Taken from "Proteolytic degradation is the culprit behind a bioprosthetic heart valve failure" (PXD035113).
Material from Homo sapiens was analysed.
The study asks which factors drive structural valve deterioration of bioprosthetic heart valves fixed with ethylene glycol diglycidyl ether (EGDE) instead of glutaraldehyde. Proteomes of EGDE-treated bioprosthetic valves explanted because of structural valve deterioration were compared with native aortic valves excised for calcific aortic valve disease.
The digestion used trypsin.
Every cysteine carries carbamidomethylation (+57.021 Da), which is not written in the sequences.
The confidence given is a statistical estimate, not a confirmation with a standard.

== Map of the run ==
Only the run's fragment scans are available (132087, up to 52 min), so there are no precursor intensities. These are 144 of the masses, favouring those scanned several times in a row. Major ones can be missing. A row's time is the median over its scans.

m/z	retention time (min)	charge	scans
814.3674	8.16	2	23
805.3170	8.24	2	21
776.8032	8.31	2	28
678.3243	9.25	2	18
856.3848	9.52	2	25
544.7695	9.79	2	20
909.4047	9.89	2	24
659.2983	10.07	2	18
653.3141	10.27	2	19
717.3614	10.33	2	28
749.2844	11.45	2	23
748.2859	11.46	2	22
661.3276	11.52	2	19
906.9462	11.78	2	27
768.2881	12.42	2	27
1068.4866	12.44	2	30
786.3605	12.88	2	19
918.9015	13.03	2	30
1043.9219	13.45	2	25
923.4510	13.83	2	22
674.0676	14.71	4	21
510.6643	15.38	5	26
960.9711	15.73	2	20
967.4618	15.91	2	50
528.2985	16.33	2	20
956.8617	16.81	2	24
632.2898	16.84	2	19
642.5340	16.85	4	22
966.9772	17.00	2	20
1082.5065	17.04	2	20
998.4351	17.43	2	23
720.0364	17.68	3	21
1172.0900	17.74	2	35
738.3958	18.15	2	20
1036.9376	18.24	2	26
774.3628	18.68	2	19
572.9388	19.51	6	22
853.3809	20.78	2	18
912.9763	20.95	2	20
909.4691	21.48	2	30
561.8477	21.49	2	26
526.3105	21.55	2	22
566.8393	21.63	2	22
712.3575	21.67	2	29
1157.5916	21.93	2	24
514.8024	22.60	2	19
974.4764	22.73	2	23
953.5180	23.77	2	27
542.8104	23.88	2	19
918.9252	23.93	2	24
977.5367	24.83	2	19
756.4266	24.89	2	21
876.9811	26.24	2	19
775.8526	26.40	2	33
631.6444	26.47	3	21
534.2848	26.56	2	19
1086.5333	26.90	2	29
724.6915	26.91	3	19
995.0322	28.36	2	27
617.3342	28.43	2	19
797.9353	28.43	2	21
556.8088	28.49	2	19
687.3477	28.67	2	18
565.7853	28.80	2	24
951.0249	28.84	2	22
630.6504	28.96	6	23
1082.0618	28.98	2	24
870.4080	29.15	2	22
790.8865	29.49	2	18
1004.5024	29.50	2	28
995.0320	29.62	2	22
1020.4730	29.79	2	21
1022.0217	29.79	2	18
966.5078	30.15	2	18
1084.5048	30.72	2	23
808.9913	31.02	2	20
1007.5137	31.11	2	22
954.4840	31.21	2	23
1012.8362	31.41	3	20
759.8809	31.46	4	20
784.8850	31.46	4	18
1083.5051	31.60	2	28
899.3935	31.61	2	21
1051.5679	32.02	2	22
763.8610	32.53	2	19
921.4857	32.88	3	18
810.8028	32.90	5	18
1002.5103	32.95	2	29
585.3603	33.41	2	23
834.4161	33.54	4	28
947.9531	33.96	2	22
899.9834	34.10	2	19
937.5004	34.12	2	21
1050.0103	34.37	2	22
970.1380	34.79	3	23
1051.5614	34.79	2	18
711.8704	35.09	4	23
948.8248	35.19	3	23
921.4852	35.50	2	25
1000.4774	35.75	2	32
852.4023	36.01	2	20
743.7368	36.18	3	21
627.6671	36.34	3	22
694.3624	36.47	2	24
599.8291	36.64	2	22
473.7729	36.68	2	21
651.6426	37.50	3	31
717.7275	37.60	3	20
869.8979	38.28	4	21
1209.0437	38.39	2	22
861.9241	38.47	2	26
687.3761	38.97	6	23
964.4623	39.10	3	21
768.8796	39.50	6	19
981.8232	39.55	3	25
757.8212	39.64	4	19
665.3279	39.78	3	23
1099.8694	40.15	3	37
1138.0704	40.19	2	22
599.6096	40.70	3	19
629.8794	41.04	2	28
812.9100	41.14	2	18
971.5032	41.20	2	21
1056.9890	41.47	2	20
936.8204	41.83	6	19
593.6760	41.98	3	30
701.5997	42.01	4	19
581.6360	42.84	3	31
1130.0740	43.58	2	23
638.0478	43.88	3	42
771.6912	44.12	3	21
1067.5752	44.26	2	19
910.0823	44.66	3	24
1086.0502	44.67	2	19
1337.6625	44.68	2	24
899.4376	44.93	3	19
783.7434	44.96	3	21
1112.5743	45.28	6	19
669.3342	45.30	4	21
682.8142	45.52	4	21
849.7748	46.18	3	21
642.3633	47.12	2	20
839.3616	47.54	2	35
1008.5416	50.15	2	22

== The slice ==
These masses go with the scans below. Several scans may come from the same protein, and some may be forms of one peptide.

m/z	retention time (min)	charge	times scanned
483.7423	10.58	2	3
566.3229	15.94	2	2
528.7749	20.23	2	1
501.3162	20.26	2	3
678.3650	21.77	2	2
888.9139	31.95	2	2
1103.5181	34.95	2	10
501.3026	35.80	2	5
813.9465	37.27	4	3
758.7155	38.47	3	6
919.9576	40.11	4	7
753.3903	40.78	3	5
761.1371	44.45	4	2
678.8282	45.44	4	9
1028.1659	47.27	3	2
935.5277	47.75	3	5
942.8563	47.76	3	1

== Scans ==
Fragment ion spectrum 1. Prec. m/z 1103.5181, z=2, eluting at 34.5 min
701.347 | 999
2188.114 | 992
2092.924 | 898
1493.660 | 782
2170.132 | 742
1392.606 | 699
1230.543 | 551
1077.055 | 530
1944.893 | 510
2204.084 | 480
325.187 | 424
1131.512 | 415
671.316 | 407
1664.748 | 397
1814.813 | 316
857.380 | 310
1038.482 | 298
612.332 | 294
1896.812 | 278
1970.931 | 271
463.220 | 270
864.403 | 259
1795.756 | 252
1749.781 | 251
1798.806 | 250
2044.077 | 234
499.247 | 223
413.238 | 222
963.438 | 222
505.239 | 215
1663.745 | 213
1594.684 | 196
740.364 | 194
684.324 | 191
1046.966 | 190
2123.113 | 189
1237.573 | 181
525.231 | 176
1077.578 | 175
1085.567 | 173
Peptide: LN[+0.9840]PSQNAAGTSRSESPVCSSR
Estimated confidence: 0.15
Other possibilities: LNPSQNAAGTSRSESPVCSSR at M+1 (confidence 0.15); LNPSQN[+0.9840]AAGTSRSESPVCSSR (confidence 0.10); LNPSQ[+0.9840]NAAGTSRSESPVCSSR (confidence 0.10)
Interpreted peaks (best match): 1046.97: y(20)^2, 1392.61: y(13)-17, 1944.89: b(19), 2092.92: y(20)

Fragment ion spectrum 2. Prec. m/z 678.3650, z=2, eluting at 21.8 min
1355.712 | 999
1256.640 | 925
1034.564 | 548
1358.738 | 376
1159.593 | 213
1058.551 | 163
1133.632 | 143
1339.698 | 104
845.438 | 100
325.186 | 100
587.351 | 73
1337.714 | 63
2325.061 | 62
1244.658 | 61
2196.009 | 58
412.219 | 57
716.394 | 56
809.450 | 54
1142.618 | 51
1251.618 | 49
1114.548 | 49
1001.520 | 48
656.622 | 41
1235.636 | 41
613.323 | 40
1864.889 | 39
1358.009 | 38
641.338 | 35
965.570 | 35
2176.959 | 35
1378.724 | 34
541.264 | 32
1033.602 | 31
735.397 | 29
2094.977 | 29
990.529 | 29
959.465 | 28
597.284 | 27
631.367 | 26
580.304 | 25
Peptide: VPTGGVEEGLLER
Estimated confidence: 0.99
Interpreted peaks: 412.22: b(5), 541.26: internal-PTGGVE, 580.30: y(11)^2, 587.35: y(5), 716.39: y(6), 845.44: y(7), 1001.52: y(9), 1034.56: b(11)-18, 1058.55: y(10), 1159.59: y(11), 1256.64: y(12), 1355.71: prec

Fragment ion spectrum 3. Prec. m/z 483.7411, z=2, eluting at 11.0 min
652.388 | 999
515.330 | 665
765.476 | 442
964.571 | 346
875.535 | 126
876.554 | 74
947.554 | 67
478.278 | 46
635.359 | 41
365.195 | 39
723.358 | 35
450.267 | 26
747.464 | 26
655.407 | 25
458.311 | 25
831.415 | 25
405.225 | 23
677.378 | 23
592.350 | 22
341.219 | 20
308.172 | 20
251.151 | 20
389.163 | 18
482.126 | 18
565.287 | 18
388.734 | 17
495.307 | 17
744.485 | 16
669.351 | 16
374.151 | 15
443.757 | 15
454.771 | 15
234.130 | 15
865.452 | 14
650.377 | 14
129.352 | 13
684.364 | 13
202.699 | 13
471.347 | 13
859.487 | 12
Peptide: no reliable match
Seems to contain ions of: AQIHGGILR (2+), giving 458.31: y(4), 515.33: y(5), 652.39: y(6), 677.38: b(7), 765.48: y(7)

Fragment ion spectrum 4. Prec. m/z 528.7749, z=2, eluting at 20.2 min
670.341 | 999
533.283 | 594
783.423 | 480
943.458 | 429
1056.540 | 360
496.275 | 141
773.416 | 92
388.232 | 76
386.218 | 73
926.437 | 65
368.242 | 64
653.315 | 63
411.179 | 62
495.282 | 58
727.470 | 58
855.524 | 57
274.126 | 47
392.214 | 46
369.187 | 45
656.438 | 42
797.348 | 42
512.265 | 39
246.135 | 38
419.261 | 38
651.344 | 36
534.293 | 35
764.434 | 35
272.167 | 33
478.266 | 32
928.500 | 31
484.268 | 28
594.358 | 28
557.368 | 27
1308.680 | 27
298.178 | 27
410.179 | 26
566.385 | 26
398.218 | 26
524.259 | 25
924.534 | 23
Peptide: LCLHFNPR
Estimated confidence: 0.99
Interpreted peaks: 272.17: y(2), 274.13: b(2), 369.19: y(3)-17, 386.22: y(3), 392.21: y(6)^2, 398.22: internal-LHF, 411.18: internal-CLH, 524.26: b(4), 533.28: y(4), 653.32: b(5)-18, 670.34: y(5), 783.42: y(6), 926.44: y(7)-17, 943.46: y(7), 1056.54: prec

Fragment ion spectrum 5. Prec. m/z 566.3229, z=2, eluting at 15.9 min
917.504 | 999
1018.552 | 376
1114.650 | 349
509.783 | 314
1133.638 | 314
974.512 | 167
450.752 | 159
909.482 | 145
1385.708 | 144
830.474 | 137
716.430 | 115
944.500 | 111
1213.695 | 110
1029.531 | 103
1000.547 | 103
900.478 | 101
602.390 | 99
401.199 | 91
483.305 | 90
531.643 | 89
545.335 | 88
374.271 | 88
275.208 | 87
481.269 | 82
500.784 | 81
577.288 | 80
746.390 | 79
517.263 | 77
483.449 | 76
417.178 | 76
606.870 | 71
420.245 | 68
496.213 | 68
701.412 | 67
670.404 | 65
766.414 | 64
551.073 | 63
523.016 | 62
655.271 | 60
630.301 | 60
Peptide: LTSNNIDVKK
Estimated confidence: 0.99
Interpreted peaks: 275.21: y(2), 509.78: y(9)^2, 602.39: y(5), 716.43: y(6), 830.47: y(7), 900.48: y(8)-17, 917.50: y(8), 1000.55: y(9)-18, 1018.55: y(9)

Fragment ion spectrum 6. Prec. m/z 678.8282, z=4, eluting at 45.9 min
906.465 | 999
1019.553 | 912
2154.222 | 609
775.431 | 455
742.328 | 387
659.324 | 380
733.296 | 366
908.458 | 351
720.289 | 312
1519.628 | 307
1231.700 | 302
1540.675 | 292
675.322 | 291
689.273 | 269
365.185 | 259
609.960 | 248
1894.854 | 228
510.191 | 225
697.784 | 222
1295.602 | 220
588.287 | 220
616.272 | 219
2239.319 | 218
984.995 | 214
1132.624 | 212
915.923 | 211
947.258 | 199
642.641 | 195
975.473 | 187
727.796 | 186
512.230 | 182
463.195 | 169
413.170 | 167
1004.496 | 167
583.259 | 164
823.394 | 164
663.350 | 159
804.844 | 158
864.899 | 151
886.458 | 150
Peptide: FNRPFLMIIVPTDTQNIFFMSK, carrying an iron(III) ion in place of three protons (+52.911 Da) at an undetermined site
Estimated confidence: 0.40
Interpreted peaks: 365.19: y(3), 659.32: y(5), 775.43: b(6), 886.46: y(7), 906.47: b(7), 1019.55: b(8), 1132.62: b(9), 1231.70: b(10)

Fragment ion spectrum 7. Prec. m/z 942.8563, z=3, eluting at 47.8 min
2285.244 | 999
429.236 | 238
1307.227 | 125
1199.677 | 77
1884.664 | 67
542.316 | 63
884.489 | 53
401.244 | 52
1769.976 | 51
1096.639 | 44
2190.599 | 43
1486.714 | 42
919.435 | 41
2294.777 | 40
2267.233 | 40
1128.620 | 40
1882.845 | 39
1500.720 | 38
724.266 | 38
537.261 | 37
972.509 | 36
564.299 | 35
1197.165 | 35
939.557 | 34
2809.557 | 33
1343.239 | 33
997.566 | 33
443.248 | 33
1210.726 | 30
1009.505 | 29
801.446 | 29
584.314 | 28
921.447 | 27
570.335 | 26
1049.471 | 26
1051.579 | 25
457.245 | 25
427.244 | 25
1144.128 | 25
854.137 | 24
Peptide: ITDVIPSEAINELTVLVLVNTIYFK + a sodium ion in place of a proton (+21.982 Da) (site open)
Estimated confidence: 0.40
Interpreted peaks: 429.24: b(4), 457.25: y(3), 542.32: b(5), 570.34: y(4), 884.49: y(7), 997.57: y(8), 1096.64: y(9), 1199.68: y(21)^2, 1769.98: y(15)-18, 2267.23: y(20)-18, 2285.24: y(20)

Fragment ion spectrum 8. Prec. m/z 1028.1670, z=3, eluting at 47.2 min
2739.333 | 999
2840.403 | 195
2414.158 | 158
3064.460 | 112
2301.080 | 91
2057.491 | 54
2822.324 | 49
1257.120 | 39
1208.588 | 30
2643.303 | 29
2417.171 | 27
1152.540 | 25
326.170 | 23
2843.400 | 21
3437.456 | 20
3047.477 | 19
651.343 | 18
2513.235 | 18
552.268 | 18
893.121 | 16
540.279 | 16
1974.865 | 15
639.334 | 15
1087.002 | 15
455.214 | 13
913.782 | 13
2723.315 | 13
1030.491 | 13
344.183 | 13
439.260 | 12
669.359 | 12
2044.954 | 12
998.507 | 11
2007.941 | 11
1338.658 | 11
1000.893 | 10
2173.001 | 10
Peptide: ELTPEVLQEWLDELEEM[+15.9949]MLVVHMPR
Estimated confidence: 0.45
Other possibilities: ELTPEVLQEWLDELEEMM[+15.9949]LVVHMPR (confidence 0.45)
These differ only in where the modification sits.
Interpreted peaks (best match): 326.17: b(3)-18, 344.18: b(3), 439.26: internal-PEVL, 540.28: y(4), 552.27: b(5)-18, 639.33: y(5), 651.34: b(6)-18, 913.78: y(22)^3, 1087.00: y(17)^2, 1208.59: b(10)-17, 1257.12: y(20)^2, 2173.00: y(17), 2301.08: y(18), 2414.16: y(19), 2513.24: y(20), 2739.33: y(22), 2822.32: y(23)-18, 2840.40: y(23)

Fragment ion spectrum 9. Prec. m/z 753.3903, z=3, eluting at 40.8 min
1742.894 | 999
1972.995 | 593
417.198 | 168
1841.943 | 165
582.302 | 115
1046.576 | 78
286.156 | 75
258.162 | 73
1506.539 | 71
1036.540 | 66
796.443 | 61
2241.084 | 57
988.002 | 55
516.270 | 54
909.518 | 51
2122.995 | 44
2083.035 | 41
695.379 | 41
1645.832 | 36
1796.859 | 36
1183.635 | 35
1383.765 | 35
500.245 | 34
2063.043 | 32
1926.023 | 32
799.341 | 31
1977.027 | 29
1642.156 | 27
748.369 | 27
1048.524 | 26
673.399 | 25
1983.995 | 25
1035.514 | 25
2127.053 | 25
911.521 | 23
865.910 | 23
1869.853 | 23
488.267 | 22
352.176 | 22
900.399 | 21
Peptide: WVMVPMMSLHHLTIPYFR
Estimated confidence: 0.90
Interpreted peaks: 258.16: a(2), 286.16: b(2), 417.20: b(3), 488.27: a(4), 516.27: b(4), 582.30: y(4), 695.38: y(5), 796.44: y(6), 909.52: y(7), 1036.54: y(17)^2, 1046.58: y(8), 1183.64: y(9), 1383.77: y(11), 1645.83: y(13), 1742.89: y(14), 1841.94: y(15), 1973.00: y(16)

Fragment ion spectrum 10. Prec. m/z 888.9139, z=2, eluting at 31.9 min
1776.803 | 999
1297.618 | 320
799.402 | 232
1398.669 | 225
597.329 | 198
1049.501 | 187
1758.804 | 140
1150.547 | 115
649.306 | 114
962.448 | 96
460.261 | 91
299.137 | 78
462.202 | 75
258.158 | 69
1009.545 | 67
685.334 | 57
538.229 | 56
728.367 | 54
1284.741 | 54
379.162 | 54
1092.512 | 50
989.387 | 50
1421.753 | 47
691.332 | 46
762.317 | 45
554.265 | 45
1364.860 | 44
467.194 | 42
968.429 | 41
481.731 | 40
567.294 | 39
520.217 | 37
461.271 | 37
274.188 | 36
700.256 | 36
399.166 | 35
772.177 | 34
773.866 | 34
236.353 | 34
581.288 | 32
Peptide: ASGYTFTSYAMHWVR
Estimated confidence: 0.99
Interpreted peaks: 274.19: y(2), 379.16: b(4), 460.26: y(3), 462.20: b(5)-18, 481.73: y(7)^2, 597.33: y(4), 649.31: y(10)^2, 691.33: y(11)-17^2, 728.37: y(5), 799.40: y(6), 1049.50: y(8), 1150.55: y(9), 1297.62: y(10), 1398.67: y(11)

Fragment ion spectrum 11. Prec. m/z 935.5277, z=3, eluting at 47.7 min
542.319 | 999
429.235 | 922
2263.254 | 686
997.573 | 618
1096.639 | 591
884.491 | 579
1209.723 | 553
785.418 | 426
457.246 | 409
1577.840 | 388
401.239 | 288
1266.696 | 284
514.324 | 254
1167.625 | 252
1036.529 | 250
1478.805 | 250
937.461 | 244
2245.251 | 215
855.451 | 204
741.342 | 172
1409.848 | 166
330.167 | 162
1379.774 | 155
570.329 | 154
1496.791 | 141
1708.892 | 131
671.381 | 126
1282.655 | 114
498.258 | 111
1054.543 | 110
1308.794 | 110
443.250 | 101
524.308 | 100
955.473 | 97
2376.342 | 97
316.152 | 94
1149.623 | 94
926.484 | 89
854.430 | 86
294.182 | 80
Peptide: ITDVIPSEAINELTVLVLVNTIYFK
Estimated confidence: 0.99
Interpreted peaks: 294.18: y(2), 316.15: internal-TDV, 330.17: b(3), 401.24: a(4), 429.24: b(4), 443.25: internal-ELTV, 457.25: y(3), 498.26: internal-PSEAI, 514.32: a(5), 524.31: b(5)-18, 542.32: b(5), 570.33: y(4), 671.38: y(5), 785.42: y(6), 855.45: b(8), 884.49: y(7), 926.48: b(9), 997.57: y(8), 1096.64: y(9), 1209.72: y(10), 1282.66: b(12), 1308.79: y(11), 1409.85: y(12), 1496.79: b(14), 1577.84: b(15)-18, 2245.25: y(20)-18, 2263.25: y(20), 2376.34: y(21)

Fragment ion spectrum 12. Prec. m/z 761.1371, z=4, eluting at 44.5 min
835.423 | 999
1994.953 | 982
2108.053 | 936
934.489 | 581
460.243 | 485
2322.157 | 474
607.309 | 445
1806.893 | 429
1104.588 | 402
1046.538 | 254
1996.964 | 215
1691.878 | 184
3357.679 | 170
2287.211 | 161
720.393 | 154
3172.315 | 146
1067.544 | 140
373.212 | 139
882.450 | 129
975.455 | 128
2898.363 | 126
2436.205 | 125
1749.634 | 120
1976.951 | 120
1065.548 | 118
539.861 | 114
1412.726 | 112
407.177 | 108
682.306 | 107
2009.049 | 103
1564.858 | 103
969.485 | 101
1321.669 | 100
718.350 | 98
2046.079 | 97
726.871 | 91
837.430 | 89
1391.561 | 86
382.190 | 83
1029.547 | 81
Peptide: FRIEDGFSLKEQLQDMGLVDLFSPEK
Estimated confidence: 0.90
Interpreted peaks: 373.21: y(3), 460.24: y(4), 607.31: y(5), 718.35: b(6), 720.39: y(6), 835.42: y(7), 837.43: b(14)-18^2, 934.49: y(8), 969.49: b(16)^2, 1029.55: y(9)-18, 1065.55: b(9), 1104.59: y(10), 1691.88: b(14), 1806.89: b(15), 1976.95: b(17)-18, 1994.95: b(17), 2108.05: b(18), 2322.16: b(20)

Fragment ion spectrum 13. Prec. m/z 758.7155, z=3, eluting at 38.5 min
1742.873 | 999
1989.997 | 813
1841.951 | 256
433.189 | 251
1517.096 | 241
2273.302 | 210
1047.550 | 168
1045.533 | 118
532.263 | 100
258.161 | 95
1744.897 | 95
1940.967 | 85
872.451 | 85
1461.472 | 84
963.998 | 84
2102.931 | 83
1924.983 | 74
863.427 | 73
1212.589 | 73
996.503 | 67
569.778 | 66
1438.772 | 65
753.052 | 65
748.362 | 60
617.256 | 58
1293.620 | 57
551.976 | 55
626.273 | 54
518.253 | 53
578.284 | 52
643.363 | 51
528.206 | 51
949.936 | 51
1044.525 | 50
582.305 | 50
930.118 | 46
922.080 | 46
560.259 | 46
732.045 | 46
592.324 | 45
Compared with scan 9, this peptide measures about 15.98 Da heavier. The peaks in common include scan 9's y(4), y(14) and y(15). Moved by the same mass, divided by the ion's charge: that scan's y(17)^2 to 1044.53.
Peptide: WVM[+15.9949]VPMMSLHHLTIPYFR
Estimated confidence: 0.90
Interpreted peaks: 258.16: a(2), 433.19: b(3), 532.26: b(4), 560.26: internal-PMMSL, 582.31: y(4), 592.32: y(9)^2, 753.05: prec-17^3, 863.43: y(14)-17^2, 1044.53: y(17)^2, 1742.87: y(14), 1841.95: y(15), 1924.98: y(16)-64

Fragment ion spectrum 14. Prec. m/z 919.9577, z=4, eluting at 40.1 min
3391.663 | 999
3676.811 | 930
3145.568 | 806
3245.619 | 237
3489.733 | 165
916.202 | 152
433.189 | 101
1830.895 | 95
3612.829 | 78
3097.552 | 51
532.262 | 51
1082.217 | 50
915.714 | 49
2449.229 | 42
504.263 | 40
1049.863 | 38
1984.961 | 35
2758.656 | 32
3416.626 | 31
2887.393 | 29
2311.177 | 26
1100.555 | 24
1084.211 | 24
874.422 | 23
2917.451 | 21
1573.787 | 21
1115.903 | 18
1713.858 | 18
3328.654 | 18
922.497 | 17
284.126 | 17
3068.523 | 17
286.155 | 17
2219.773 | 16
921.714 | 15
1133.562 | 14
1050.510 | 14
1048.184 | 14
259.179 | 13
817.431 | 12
Against scan 13, this peptide measures about 1402.68 Da heavier. Shared peaks include that scan's b(3) and b(4). Shifted by that mass: scan 13's y(4) to 1984.96 (y(16) here), y(14) to 3145.57 (y(26) here).
Peptide: WVM[+15.9949]VPMMSLHHLTIPYFRDEELSCTVVELK
Estimated confidence: 0.60
Interpreted peaks: 286.16: b(2), 433.19: b(3), 504.26: a(4), 532.26: b(4), 915.71: prec-17^4, 1050.51: b(17)^2, 1082.22: y(27)^3, 1984.96: y(16), 2449.23: y(20), 2917.45: y(24), 3145.57: y(26), 3391.66: y(28), 3676.81: prec

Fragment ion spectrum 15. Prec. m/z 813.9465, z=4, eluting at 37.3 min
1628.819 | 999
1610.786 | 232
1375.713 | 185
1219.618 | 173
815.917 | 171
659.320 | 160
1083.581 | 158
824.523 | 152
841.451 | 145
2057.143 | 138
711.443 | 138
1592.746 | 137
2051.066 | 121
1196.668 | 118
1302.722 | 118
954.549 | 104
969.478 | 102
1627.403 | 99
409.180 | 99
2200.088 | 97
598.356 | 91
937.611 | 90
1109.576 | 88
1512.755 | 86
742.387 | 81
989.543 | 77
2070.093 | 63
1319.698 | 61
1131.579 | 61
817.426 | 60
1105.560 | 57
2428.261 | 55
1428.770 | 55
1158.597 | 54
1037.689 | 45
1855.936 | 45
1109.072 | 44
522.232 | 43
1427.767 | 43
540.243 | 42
Peptide: RVAEGTQVLELPFKGDDITM[+15.9949]VLILPKPEK
Estimated confidence: 0.90
Interpreted peaks: 598.36: y(5), 711.44: y(6), 742.39: b(7), 824.52: y(7), 841.45: b(8), 937.61: y(8), 954.55: b(9), 1083.58: b(10), 1109.07: b(20)^2, 1109.58: b(20)^2+i, 1158.60: b(21)^2, 1196.67: b(11), 1319.70: b(24)-17^2, 1855.94: b(17), 2057.14: y(18), 2070.09: b(19), 2200.09: b(20)-17

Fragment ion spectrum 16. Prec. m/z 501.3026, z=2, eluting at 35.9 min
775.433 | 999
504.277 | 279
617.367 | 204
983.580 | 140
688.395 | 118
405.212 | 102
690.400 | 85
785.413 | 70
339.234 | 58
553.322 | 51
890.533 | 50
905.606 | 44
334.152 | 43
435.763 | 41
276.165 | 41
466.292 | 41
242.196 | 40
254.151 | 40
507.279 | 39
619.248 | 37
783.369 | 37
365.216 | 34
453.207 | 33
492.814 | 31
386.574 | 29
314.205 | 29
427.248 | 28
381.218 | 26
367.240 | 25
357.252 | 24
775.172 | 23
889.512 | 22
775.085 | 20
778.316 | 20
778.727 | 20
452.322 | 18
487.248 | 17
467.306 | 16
Peptide: LLSALVETR
Estimated confidence: 0.99
Interpreted peaks: 276.17: y(2), 314.21: b(3), 367.24: b(4)-18, 405.21: y(3), 435.76: y(8)-18^2, 487.25: y(4)-17, 504.28: y(4), 617.37: y(5), 688.40: y(6), 775.43: y(7)

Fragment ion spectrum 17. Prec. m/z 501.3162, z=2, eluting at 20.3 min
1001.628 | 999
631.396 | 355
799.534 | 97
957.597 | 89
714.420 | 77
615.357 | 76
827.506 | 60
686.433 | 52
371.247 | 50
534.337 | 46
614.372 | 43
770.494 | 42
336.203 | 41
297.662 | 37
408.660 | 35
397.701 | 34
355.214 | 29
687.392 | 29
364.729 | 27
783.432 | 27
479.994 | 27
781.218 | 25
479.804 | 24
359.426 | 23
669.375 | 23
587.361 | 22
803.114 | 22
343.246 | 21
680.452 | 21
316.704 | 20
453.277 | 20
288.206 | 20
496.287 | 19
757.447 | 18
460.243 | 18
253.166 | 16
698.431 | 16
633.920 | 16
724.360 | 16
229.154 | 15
Peptide: TLRPFVLR
Estimated confidence: 0.98
Interpreted peaks: 288.21: y(2), 343.25: a(3), 371.25: b(3), 534.34: y(4), 587.36: a(5), 614.37: y(5)-17, 615.36: b(5), 631.40: y(5), 686.43: a(6), 714.42: b(6), 827.51: b(7)

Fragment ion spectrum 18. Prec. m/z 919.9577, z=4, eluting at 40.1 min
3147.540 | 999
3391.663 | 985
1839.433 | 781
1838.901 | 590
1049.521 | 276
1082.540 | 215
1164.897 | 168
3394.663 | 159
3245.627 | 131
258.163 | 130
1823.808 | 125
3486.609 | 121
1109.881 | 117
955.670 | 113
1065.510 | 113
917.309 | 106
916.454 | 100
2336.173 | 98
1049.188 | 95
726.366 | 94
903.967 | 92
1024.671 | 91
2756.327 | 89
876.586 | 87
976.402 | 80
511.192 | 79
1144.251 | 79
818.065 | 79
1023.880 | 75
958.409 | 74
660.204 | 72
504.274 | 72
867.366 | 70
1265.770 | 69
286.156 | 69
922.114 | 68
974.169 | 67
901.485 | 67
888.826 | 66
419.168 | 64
Peptide: WVMVPM[+15.9949]MSLHHLTIPYFRDEELSCTVVELK
Estimated confidence: 0.20
Other possibilities: WVMVPMM[+15.9949]SLHHLTIPYFRDEELSCTVVELK (confidence 0.20); WVM[+15.9949]VPMMSLHHLTIPYFRDEELSCTVVELK (confidence 0.20)
These differ only in where the modification sits.
Interpreted peaks (best match): 258.16: a(2), 286.16: b(2), 1049.52: y(17)^2, 1838.90: prec^2, 3391.66: y(28)

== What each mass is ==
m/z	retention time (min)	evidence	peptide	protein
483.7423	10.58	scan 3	unknown	-
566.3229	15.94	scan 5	LTSNNIDVKK	APOD
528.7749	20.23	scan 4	LCLHFNPR	LGALS1
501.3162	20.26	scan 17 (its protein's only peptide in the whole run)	TLRPFVLR	PLSCR4 (rests on one peptide)
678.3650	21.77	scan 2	VPTGGVEEGLLER	Immunoglobulin delta heavy chain (P0DOX3) (or a close relative)
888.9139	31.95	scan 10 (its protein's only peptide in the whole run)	ASGYTFTSYAMHWVR	IGHV1-3 (rests on one peptide)
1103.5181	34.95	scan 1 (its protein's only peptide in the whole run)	LN[+0.9840]PSQNAAGTSRSESPVCSSR (only a guess)	ELL2, if the peptide is right (rests on one peptide)
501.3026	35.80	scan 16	LLSALVETR	SERPINA3
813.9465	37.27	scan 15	RVAEGTQVLELPFKGDDITM[+15.9949]VLILPKPEK	SERPINC1
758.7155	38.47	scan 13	WVM[+15.9949]VPMMSLHHLTIPYFR	SERPINA3
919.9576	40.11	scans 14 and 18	WVM[+15.9949]VPMMSLHHLTIPYFRDEELSCTVVELK (uncertain)	SERPINA3, if the peptide is right
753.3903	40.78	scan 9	WVMVPMMSLHHLTIPYFR	SERPINA3
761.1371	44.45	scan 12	FRIEDGFSLKEQLQDMGLVDLFSPEK	SERPINC1
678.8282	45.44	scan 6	FNRPFLMIIVPTDTQNIFFMSK and an iron(III) ion in place of three protons (+52.911 Da), position not fixed by the fragments (only a guess)	SERPINA3, if the peptide is right
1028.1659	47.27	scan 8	ELTPEVLQEWLDELEEM[+15.9949]MLVVHMPR (site uncertain)	SERPINC1
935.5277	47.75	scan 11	ITDVIPSEAINELTVLVLVNTIYFK	SERPINC1
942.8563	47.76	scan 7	ITDVIPSEAINELTVLVLVNTIYFK plus a sodium ion in place of a proton (+21.982 Da), site not determined (only a guess)	SERPINC1, if the peptide is right

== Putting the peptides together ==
- Scans 8, 11, 12 and 15: 4 peptides of Antithrombin-III (SERPINC1, P01008). These scans cover residues 230-254, 294-322 and 330-380 of its 464 residues. Scan 7 may belong here too.
- Scans 9, 13 and 16: 2 peptides of Alpha-1-antichymotrypsin (SERPINA3, P01011). These scans cover residues 238-255 and 382-390 of its 423 residues. Scans 6, 14 and 18 may belong here too.